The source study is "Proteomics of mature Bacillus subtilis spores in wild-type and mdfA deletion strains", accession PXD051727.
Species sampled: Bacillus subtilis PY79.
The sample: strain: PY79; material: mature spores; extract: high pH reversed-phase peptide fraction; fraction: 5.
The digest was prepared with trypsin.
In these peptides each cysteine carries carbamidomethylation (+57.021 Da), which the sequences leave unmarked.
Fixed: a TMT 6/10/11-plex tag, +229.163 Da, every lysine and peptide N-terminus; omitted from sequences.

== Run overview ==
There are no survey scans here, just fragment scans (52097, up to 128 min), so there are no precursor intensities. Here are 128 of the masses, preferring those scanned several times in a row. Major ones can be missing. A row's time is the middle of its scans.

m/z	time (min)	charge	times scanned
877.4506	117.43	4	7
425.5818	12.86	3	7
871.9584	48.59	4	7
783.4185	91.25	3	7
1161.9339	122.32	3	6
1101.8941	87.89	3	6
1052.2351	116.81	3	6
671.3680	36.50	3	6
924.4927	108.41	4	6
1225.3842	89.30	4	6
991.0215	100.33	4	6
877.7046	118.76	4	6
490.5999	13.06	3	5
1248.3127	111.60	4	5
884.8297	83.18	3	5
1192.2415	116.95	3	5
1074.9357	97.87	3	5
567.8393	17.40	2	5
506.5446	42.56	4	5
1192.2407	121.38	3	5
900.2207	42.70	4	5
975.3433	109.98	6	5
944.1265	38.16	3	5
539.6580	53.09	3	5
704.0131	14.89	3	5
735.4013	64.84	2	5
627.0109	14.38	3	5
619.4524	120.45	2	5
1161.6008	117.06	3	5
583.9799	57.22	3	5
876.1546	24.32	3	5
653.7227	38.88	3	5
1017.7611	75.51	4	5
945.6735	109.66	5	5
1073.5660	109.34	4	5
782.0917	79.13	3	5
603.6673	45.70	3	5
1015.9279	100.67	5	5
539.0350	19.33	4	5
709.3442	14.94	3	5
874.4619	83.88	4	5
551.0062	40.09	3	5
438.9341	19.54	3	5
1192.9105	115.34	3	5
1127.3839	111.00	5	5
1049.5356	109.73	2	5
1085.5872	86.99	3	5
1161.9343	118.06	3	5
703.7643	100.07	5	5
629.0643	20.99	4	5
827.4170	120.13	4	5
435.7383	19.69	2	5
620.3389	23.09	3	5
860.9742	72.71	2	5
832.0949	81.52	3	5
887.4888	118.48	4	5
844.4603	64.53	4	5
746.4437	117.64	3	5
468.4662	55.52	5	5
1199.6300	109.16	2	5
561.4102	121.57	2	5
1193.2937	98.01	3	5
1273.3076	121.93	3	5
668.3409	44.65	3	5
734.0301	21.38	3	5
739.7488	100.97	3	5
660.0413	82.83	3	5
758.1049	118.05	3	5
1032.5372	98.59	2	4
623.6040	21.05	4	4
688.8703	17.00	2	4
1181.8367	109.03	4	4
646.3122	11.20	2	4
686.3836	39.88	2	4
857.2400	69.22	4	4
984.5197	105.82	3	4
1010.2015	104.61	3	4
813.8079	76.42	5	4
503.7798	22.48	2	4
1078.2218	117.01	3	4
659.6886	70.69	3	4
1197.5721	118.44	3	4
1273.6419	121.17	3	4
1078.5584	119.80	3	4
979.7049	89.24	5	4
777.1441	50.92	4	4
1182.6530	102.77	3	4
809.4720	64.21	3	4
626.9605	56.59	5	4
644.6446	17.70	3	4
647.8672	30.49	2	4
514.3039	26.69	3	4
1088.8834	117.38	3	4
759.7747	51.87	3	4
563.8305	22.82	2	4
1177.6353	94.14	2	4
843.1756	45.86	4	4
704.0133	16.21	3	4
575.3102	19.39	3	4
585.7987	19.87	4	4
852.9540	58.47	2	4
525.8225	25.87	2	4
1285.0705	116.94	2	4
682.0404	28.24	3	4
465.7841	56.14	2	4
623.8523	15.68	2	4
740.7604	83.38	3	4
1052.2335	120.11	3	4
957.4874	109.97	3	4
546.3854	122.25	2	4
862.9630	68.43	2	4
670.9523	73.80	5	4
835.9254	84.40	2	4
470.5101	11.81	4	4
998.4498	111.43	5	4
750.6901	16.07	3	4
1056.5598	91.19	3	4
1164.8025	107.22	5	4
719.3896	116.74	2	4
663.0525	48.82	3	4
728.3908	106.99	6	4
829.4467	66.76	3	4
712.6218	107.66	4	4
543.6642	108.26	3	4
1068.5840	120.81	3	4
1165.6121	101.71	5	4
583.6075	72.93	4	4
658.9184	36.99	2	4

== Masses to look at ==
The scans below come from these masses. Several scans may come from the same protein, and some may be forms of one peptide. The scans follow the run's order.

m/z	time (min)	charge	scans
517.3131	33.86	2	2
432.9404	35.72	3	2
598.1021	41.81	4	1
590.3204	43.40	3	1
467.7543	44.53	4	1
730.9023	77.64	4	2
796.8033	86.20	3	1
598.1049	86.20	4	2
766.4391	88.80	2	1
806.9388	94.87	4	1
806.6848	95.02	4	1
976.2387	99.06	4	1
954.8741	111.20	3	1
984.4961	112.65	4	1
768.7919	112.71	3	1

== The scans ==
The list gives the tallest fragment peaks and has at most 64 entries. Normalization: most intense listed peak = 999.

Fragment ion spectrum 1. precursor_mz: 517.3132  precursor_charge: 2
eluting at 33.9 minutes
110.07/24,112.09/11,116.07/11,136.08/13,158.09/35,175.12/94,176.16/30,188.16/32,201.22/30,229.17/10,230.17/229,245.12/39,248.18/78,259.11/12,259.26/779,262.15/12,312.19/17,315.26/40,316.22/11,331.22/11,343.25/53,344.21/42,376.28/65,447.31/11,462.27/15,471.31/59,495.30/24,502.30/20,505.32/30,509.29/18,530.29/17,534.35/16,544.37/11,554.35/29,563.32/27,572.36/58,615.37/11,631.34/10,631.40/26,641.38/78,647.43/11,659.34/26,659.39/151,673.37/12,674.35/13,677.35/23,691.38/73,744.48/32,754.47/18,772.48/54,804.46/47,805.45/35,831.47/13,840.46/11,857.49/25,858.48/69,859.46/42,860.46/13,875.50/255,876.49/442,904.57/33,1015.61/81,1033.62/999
Leading candidate: LQTSLSR (firm, 99%)
Ions assigned: 112.09 (imm. R-NH3), 158.09 (y1-NH3), 175.12 (y1), 230.17 (cleaved tag), 245.12 (y2-NH3), 262.15 (y2), 315.26 (a1), 343.25 (b1), 462.27 (y4), 471.31 (b2), 544.37 (a3), 554.35 (b3-H2O), 563.32 (y5), 572.36 (b3), 631.40 (a4), 641.38 (b4-H2O), 659.39 (b4), 673.37 (y6-H2O), 674.35 (y6-NH3), 744.48 (a5), 754.47 (b5-H2O), 772.48 (b5), 1033.62 (precursor)

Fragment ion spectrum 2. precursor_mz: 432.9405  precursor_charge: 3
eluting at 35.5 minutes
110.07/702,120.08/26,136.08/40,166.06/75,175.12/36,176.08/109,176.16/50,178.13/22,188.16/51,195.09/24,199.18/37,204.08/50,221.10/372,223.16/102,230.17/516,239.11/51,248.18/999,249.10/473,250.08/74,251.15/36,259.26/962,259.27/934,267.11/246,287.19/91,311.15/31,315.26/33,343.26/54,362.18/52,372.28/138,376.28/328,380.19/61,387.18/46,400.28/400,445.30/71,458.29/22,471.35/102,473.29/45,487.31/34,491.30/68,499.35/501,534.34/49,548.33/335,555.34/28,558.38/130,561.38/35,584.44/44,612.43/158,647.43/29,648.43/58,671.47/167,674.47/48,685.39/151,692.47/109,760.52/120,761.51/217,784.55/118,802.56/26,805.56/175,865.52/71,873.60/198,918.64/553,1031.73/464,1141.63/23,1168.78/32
Leading candidate: GIVIHGDK (firm, 99%)
Ions assigned: 110.07 (imm. H), 230.17 (cleaved tag), 287.19 (b1), 372.28 (a2), 376.28 (y1), 400.28 (b2), 471.35 (a3), 473.29 (y2-H2O), 491.30 (y2), 499.35 (b3), 548.33 (y3), 584.44 (a4), 612.43 (b4), 685.39 (y4)

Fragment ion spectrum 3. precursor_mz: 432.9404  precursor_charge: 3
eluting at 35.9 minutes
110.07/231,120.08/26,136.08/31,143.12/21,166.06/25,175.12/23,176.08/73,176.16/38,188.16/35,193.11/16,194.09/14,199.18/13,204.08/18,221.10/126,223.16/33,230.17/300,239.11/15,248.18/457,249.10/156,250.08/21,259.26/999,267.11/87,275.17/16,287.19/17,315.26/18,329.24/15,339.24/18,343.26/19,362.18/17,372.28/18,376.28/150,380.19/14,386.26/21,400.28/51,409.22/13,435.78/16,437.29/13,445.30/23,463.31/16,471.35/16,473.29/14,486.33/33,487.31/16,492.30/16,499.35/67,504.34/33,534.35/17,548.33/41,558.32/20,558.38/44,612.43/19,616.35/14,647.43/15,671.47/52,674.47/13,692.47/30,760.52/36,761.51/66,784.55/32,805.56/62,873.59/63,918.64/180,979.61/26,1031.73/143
Same precursor as scan 2 and at about the same time. Recurring here: scan 2's b1, b2, b3, b4, y1 and y3.
Leading candidate: GIVIHGDK (good, 90%)
Ions assigned: 110.07 (imm. H), 230.17 (cleaved tag), 287.19 (b1), 372.28 (a2), 376.28 (y1), 400.28 (b2), 471.35 (a3), 473.29 (y2-H2O), 499.35 (b3), 548.33 (y3), 612.43 (b4)

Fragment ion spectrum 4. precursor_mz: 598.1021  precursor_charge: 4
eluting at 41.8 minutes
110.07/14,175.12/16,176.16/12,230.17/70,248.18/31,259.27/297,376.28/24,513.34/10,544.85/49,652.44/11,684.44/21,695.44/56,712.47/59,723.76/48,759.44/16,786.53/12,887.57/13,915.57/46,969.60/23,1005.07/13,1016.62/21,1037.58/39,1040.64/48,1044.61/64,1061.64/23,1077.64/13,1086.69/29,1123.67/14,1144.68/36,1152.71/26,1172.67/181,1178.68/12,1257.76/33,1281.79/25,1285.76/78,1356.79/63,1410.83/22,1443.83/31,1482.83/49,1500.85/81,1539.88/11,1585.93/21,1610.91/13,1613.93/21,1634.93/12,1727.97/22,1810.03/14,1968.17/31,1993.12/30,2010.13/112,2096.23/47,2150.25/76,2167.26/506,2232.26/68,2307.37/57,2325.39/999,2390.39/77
Leading candidate: QKAEEQIASGIPM(ox)KR (firm, 99%)
Ions assigned: 175.12 (y1), 230.17 (cleaved tag), 712.47 (y4-CH4SO), 759.44 (y4-NH3), 786.53 (b3), 887.57 (a4), 915.57 (b4), 969.60 (y7-CH4SO), 1016.62 (a5), 1040.64 (y8-CH4SO), 1044.61 (b5), 1144.68 (a6), 1172.67 (b6), 1257.76 (a7), 1281.79 (y10-CH4SO), 1285.76 (b7), 1356.79 (b8), 1410.83 (y11-CH4SO), 1443.83 (b9), 1482.83 (b10-H2O), 1500.85 (b10), 1539.88 (y12-CH4SO), 1585.93 (a11), 1610.91 (y13-CH4SO), 1613.93 (b11), 1968.17 (y14-CH4SO)

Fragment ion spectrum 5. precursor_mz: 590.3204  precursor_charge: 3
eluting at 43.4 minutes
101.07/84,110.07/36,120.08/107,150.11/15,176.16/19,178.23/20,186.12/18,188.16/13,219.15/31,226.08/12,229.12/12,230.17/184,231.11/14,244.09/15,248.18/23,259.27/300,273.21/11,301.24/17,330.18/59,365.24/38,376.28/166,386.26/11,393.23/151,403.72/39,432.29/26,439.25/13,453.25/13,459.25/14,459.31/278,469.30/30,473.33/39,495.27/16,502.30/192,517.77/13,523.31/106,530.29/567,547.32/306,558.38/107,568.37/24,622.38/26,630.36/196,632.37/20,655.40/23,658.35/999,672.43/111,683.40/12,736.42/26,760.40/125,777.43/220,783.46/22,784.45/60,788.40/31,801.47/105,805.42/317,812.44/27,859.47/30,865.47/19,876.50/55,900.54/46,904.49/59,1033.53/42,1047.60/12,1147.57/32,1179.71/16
Leading candidate: YHQFVENVM(ox)K (firm, 99%)
Ions assigned: 101.07 (imm. Q), 110.07 (imm. H), 120.08 (imm. F), 226.08 (int(EN-H2O)), 229.12 (int(VE)), 230.17 (cleaved tag), 244.09 (int(EN)), 365.24 (a1), 376.28 (y1), 393.23 (b1), 459.31 (y2-CH4SO), 502.30 (a2), 523.31 (y2), 530.29 (b2), 558.38 (y3-CH4SO), 622.38 (y3), 630.36 (a3), 658.35 (b3), 672.43 (y4-CH4SO), 736.42 (y4), 777.43 (a4), 788.40 (b4-NH3), 801.47 (y5-CH4SO), 805.42 (b4), 865.47 (y5), 876.50 (a5), 900.54 (y6-CH4SO), 904.49 (b5), 1033.53 (b6), 1047.60 (y7-CH4SO), 1147.57 (b7)

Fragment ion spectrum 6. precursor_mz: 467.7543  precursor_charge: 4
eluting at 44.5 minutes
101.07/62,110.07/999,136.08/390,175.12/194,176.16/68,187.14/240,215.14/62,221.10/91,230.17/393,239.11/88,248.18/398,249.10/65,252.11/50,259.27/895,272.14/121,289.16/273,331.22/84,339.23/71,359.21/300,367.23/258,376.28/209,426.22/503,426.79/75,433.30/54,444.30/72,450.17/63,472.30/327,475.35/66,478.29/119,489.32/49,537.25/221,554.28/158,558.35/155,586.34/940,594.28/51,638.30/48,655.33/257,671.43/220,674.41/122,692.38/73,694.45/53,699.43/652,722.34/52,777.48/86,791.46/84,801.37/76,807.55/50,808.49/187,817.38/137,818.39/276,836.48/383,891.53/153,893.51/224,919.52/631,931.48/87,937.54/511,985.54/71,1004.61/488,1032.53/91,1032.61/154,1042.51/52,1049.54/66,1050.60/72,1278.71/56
Leading candidate: ELNLHTLYTQHNR (firm, 99%)
Ions assigned: 101.07 (imm. Q), 110.07 (imm. H), 136.08 (imm. Y), 175.12 (y1), 187.14 (int(TL-CO)), 215.14 (int(TL)), 221.10 (int(HT-H2O)), 230.17 (cleaved tag), 239.11 (int(HT)), 252.11 (int(HN)), 272.14 (y2-NH3), 289.16 (y2), 331.22 (a1), 359.21 (b1), 426.22 (y3), 444.30 (a2), 472.30 (b2), 537.25 (y4-NH3), 554.28 (y4), 558.35 (a3), 586.34 (b3), 638.30 (y5-NH3), 655.33 (y5), 671.43 (a4), 699.43 (b4), 801.37 (y6-NH3), 808.49 (a5), 818.39 (y6), 836.48 (b5), 919.52 (b6-H2O), 931.48 (y7), 937.54 (b6), 1032.53 (y8), 1032.61 (b7-H2O)

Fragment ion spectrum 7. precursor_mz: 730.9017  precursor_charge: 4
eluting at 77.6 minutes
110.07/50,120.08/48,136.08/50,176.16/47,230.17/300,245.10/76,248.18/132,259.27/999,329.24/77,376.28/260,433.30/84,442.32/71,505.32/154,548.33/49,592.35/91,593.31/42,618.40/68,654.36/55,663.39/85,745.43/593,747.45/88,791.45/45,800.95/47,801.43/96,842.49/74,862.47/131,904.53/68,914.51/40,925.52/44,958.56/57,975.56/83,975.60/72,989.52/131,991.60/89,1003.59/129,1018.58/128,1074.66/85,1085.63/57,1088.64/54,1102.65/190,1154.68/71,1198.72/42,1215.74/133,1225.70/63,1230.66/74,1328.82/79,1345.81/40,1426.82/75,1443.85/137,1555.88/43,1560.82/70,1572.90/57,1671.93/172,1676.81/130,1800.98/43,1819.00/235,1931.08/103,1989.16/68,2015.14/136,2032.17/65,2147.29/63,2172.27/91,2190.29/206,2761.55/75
Leading candidate: unassigned

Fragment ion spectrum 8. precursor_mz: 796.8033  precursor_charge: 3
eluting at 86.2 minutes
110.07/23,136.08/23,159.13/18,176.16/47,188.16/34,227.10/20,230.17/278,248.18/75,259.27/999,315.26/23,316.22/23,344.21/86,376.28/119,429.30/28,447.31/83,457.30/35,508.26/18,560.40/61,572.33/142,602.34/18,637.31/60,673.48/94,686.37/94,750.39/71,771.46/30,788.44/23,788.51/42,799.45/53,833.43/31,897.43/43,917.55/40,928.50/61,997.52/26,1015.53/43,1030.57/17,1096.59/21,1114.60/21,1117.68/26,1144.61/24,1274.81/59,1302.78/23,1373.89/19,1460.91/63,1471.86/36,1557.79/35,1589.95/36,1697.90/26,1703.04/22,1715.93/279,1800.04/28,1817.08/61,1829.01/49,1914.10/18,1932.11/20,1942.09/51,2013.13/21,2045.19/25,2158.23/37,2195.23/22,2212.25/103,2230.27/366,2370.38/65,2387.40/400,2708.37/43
Leading candidate: NLDNIESVKEDILAK (firm, 99%)
Ions assigned: 230.17 (cleaved tag), 316.22 (a1), 344.21 (b1), 376.28 (y1), 429.30 (a2), 447.31 (y2), 457.30 (b2), 560.40 (y3), 572.33 (b3), 602.34 (int(KED)), 673.48 (y4), 686.37 (b4), 771.46 (a5), 788.51 (y5), 799.45 (b5), 917.55 (y6), 928.50 (b6), 997.52 (b7-H2O), 1015.53 (b7), 1096.59 (b8-H2O), 1114.60 (b8), 1274.81 (y7), 1373.89 (y8), 1460.91 (y9), 1471.86 (b9), 1589.95 (y10), 1703.04 (y11), 1715.93 (b11), 1800.04 (y12-NH3), 1817.08 (y12), 1829.01 (b12), 1914.10 (y13-H2O), 1932.11 (y13), 1942.09 (b13), 2013.13 (b14), 2045.19 (y14)

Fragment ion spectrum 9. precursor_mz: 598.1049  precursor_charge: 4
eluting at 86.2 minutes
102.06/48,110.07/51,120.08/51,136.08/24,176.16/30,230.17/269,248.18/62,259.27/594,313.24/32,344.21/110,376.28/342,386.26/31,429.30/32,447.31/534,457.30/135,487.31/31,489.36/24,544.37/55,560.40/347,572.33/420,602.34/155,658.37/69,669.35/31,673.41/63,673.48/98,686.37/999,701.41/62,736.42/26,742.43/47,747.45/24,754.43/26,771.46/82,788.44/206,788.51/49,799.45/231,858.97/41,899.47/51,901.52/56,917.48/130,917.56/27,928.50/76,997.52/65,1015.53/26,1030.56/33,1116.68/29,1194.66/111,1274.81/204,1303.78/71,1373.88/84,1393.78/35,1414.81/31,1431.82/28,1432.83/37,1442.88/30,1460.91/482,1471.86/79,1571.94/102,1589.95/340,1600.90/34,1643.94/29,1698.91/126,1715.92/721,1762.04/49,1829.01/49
Leading candidate: NLDNIESVKEDILAK isolated at M+1 (firm, 99%)
Ions assigned: 102.06 (imm. E), 230.17 (cleaved tag), 344.21 (b1), 376.28 (y1), 429.30 (a2), 447.31 (y2), 457.30 (b2), 487.31 (int(KE)), 544.37 (int(SVK)), 560.40 (y3), 572.33 (b3), 602.34 (int(KED)), 658.37 (a4), 669.35 (b4-NH3), 673.41 (int(ESVK)), 673.48 (y4), 686.37 (b4), 701.41 (int(VKED)), 771.46 (a5), 788.51 (y5), 799.45 (b5), 917.56 (y6), 928.50 (b6), 997.52 (b7-H2O), 1015.53 (b7), 1274.81 (y7), 1373.88 (y8), 1460.91 (y9), 1471.86 (b9), 1571.94 (y10-H2O), 1589.95 (y10), 1600.90 (b10), 1698.91 (b11-NH3), 1715.92 (b11), 1829.01 (b12)

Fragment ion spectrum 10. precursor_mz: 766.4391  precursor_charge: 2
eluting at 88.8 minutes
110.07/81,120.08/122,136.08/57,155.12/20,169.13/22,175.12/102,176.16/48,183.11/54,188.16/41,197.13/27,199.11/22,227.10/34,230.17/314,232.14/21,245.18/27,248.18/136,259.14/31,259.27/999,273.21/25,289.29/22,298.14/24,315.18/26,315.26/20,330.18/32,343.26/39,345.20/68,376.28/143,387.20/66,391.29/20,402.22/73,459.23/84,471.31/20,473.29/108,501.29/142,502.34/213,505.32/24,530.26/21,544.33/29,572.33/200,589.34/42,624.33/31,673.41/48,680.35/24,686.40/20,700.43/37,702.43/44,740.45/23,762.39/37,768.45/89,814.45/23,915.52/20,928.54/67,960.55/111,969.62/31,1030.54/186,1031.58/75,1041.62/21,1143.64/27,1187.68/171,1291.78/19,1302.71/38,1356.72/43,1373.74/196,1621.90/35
Leading candidate: DGVAPVFDILTR (firm, 99%)
Ions assigned: 120.08 (imm. F), 175.12 (y1), 230.17 (cleaved tag), 259.14 (y2-NH3), 345.20 (b1), 402.22 (b2), 459.23 (int(PVFD)), 473.29 (a3), 501.29 (b3), 502.34 (y4), 544.33 (a4), 572.33 (b4), 740.45 (a6), 768.45 (b6), 915.52 (b7), 960.55 (y8), 1030.54 (b8), 1143.64 (b9), 1187.68 (y11)

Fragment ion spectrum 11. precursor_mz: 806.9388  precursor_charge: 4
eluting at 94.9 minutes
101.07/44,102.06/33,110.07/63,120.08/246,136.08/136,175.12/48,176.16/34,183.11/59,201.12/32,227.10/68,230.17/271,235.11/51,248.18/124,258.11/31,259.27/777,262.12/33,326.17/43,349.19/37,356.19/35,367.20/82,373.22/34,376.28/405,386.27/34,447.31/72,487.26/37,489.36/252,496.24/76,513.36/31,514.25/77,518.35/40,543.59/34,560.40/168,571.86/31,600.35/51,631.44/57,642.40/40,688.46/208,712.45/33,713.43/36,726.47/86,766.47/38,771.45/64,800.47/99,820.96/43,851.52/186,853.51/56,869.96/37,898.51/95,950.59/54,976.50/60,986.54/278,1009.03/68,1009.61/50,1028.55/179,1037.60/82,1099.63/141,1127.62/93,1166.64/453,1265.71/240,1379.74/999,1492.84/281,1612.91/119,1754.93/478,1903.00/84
Leading candidate: RPEQPSIEVNLFDFNQEVYGAAIK isolated at M+2 (fair, 70%); RPEQPSIEVNLFDFDQEVYGAAIK isolated at M+1 (speculative, 20%); RPEQPSIEVNLFDFN(deam)QEVYGAAIK isolated at M+1 (speculative, 5%)
Ions assigned under the best match: 101.07 (imm. Q), 102.06 (imm. E), 120.08 (imm. F), 136.08 (imm. Y), 183.11 (int(SI-H2O)), 201.12 (int(SI)), 227.10 (int(PE)), 230.17 (cleaved tag), 258.11 (int(EQ)), 262.12 (int(FN)), 376.28 (y1), 386.27 (b1), 489.36 (y2), 560.40 (y3), 631.44 (y4), 688.46 (y5), 851.52 (y6), 950.59 (y7), 1037.60 (b7), 1166.64 (b8), 1265.71 (b9), 1492.84 (b11), 1754.93 (b13)

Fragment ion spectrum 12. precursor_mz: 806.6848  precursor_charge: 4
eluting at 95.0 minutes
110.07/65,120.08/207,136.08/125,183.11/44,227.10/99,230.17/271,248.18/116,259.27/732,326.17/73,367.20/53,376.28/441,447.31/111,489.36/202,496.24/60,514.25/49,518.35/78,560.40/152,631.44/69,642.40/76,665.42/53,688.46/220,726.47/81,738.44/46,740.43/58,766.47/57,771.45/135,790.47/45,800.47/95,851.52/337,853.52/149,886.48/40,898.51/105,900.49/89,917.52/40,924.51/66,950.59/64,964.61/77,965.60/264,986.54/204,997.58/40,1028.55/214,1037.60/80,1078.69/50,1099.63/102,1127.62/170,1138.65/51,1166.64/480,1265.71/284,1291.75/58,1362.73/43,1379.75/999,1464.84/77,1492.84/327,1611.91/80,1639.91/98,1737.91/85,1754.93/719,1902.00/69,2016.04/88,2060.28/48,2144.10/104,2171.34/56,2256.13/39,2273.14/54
Leading candidate: RPEQPSIEVNLFDFNQEVYGAAIK isolated at M+1 (fair, 65%); RPEQPSIEVNLFDFDQEVYGAAIK (speculative, 25%)
Ions assigned under the best match: 120.08 (imm. F), 136.08 (imm. Y), 227.10 (int(PE)), 230.17 (cleaved tag), 376.28 (y1), 489.36 (y2), 560.40 (y3), 631.44 (y4), 688.46 (y5), 740.43 (b4), 851.52 (y6), 924.51 (b6), 950.59 (y7), 1037.60 (b7), 1138.65 (a8), 1166.64 (b8), 1265.71 (b9), 1362.73 (b10-NH3), 1379.75 (b10), 1464.84 (a11), 1492.84 (b11), 1611.91 (a12), 1639.91 (b12), 1737.91 (b13-NH3), 1754.93 (b13), 1902.00 (b14), 2016.04 (b15), 2144.10 (b16), 2256.13 (b17-NH3), 2273.14 (b17)

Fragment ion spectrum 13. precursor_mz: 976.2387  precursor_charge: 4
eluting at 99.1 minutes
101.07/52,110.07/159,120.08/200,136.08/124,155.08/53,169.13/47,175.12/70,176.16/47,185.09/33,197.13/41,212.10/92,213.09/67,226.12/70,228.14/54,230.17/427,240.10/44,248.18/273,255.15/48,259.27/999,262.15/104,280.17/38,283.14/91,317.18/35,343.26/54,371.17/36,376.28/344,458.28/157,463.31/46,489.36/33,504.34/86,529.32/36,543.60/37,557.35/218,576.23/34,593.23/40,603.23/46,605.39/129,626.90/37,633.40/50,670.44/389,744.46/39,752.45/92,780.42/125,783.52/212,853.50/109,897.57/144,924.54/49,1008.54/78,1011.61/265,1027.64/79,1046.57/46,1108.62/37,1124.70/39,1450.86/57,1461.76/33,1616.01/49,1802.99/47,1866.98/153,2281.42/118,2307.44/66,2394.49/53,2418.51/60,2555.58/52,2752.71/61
Leading candidate: LDVLINNIPGGAPDTFDNCNIEDM(ox)TATFTQK isolated at M+3 (fair, 70%); LDVLINNIP(ox)GGAPDTFDNCNIEDMTATFTQK isolated at M+3 (speculative, 10%); LDVLINNIPGGAPDTFDNCN(deam)IEDM(ox)TATFTQK isolated at M+2 (speculative, 5%); LDVLINNIPGGAPDTFDN(deam)CNIEDM(ox)TATFTQK isolated at M+2 (speculative, 5%)
Ions assigned under the best match: 101.07 (imm. Q), 120.08 (imm. F), 212.10 (int(PGG)), 226.12 (int(GAP)), 230.17 (cleaved tag), 283.14 (int(PGGA)), 343.26 (b1), 376.28 (y1), 458.28 (b2), 504.34 (y2), 557.35 (b3), 576.23 (int(PDTFD)), 605.39 (y3), 670.44 (b4), 752.45 (y4), 783.52 (b5), 853.50 (y5), 897.57 (b6), 924.54 (y6), 1011.61 (b7), 1108.62 (y8-CH4SO), 1124.70 (b8)

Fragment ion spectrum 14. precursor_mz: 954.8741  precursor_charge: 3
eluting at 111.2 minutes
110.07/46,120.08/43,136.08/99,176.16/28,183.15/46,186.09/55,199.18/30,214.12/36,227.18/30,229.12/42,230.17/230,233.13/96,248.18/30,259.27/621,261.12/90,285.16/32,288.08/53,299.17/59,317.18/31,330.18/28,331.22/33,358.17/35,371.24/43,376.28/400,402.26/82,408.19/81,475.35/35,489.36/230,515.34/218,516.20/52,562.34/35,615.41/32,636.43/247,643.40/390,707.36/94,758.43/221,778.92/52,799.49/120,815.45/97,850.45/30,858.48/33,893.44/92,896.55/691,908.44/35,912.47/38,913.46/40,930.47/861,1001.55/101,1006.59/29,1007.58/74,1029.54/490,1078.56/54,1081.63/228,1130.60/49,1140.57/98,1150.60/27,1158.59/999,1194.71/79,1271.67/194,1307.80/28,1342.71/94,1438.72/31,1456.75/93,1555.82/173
Leading candidate: TALQN(deam)GDVELANVLLGQPYFIK (firm, 99%)
Ions assigned: 120.08 (imm. F), 136.08 (imm. Y), 186.09 (int(AN)), 199.18 (int(LL-CO)), 214.12 (int(NV)), 227.18 (int(LL)), 229.12 (int(VE)), 230.17 (cleaved tag), 233.13 (int(PY-CO)), 261.12 (int(PY)), 285.16 (int(ANV)), 288.08 (int(N(deam)GD)), 299.17 (int(LAN)), 331.22 (b1), 376.28 (y1), 402.26 (b2), 408.19 (int(PYF)), 489.36 (y2), 515.34 (b3), 615.41 (a4), 636.43 (y3), 643.40 (b4), 758.43 (b5), 799.49 (y4), 815.45 (b6), 896.55 (y5), 912.47 (b7-H2O), 913.46 (b7-NH3), 930.47 (b7), 1001.55 (a8), 1007.58 (y6-NH3), 1029.54 (b8), 1081.63 (y7), 1130.60 (a9), 1140.57 (b9-H2O), 1158.59 (b9), 1194.71 (y8), 1271.67 (b10), 1307.80 (y9), 1342.71 (b11), 1456.75 (b12), 1555.82 (b13)

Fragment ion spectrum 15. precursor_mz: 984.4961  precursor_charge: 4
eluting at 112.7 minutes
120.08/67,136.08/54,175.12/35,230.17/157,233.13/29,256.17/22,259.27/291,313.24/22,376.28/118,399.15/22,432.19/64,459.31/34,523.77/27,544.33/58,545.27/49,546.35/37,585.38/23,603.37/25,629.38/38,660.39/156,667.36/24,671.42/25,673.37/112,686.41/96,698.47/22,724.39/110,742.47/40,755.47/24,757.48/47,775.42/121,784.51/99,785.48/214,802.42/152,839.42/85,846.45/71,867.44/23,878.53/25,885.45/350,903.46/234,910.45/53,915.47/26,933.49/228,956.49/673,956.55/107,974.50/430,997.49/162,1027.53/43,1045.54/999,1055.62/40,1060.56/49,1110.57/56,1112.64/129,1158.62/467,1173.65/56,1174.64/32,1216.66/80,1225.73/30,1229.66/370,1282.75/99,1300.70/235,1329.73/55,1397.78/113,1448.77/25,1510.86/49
Leading candidate: VGSAEETAALAAFLASEEASYITGQQISADGGSM(ox)K (good, 90%)
Ions assigned: 120.08 (imm. F), 136.08 (imm. Y), 230.17 (cleaved tag), 256.17 (int(AAL)), 376.28 (y1), 459.31 (y2-CH4SO), 544.33 (b4), 546.35 (y3-CH4SO), 603.37 (y4-CH4SO), 660.39 (y5-CH4SO), 667.36 (y4), 673.37 (b5), 724.39 (y5), 775.42 (y6-CH4SO), 802.42 (b6), 839.42 (y6), 846.45 (y7-CH4SO), 885.45 (b7-H2O), 903.46 (b7), 910.45 (y7), 933.49 (y8-CH4SO), 956.49 (b8-H2O), 974.50 (b8), 997.49 (y8), 1027.53 (b9-H2O), 1045.54 (b9), 1110.57 (y9), 1158.62 (b10), 1174.64 (y10-CH4SO), 1229.66 (b11), 1300.70 (b12)

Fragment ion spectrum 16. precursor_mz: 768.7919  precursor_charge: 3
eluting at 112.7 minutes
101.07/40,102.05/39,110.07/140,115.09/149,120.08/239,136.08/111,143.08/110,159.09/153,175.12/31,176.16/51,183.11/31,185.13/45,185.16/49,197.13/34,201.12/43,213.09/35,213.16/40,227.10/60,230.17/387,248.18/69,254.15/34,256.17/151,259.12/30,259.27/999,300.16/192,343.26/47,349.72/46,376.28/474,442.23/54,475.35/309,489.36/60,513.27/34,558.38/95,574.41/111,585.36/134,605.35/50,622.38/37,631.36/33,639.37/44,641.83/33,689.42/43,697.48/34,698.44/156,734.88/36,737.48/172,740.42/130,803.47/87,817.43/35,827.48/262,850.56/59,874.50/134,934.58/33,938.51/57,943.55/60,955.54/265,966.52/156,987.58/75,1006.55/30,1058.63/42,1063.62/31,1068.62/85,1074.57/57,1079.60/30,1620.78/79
Leading candidate: INQIEQLGTEVLYVVK (firm, 99%)
Ions assigned: 101.07 (imm. Q), 102.05 (imm. E), 136.08 (imm. Y), 230.17 (cleaved tag), 343.26 (b1), 376.28 (y1), 475.35 (y2), 574.41 (y3), 585.36 (b3), 698.44 (b4), 737.48 (y4), 827.48 (b5), 850.56 (y5), 938.51 (b6-NH3), 955.54 (b6), 1068.62 (b7)

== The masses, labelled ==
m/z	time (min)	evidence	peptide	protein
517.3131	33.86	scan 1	LQTSLSR	yfkR
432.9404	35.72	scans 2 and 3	GIVIHGDK	ribC
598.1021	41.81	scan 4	QKAEEQIASGIPM(ox)KR	bacG
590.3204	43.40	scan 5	YHQFVENVM(ox)K	bacG
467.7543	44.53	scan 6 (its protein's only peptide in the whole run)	ELNLHTLYTQHNR	coaA (rests on one peptide)
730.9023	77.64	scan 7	no label	-
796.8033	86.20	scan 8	NLDNIESVKEDILAK	bacG
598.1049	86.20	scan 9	NLDNIESVKEDILAK isolated at M+1	bacG
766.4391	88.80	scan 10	DGVAPVFDILTR	yfkR
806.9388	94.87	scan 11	RPEQPSIEVNLFDFNQEVYGAAIK isolated at M+2 (uncertain)	ribC, if the peptide is right
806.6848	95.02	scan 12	RPEQPSIEVNLFDFNQEVYGAAIK isolated at M+1 (uncertain)	ribC, if the peptide is right
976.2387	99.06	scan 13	LDVLINNIPGGAPDTFDNCNIEDM(ox)TATFTQK isolated at M+3 (modification uncertain)	bacG
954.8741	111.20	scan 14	TALQN(deam)GDVELANVLLGQPYFIK	ribC
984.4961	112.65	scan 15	VGSAEETAALAAFLASEEASYITGQQISADGGSM(ox)K	bacG
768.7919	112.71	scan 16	INQIEQLGTEVLYVVK	ribC

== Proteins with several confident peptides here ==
- Scans 1 and 10: 2 peptides of Putative spore germination protein YfkR (yfkR, O35028). These scans cover residues 90-96 and 115-126 of its 384 residues.
- Scans 2, 3, 14 and 16: 3 peptides of Bifunctional riboflavin kinase/FMN adenylyltransferase (ribC, P54575). These scans cover residues 82-97 and 172-201 of its 316 residues. Scans 11 and 12 may belong here too.
- Scans 4, 5, 8, 9, 13 and 15: 5 peptides of NADPH-dependent reductase BacG (bacG, P39644). These scans cover residues 36-50, 83-113, 192-201 and 208-257 of its 259 residues.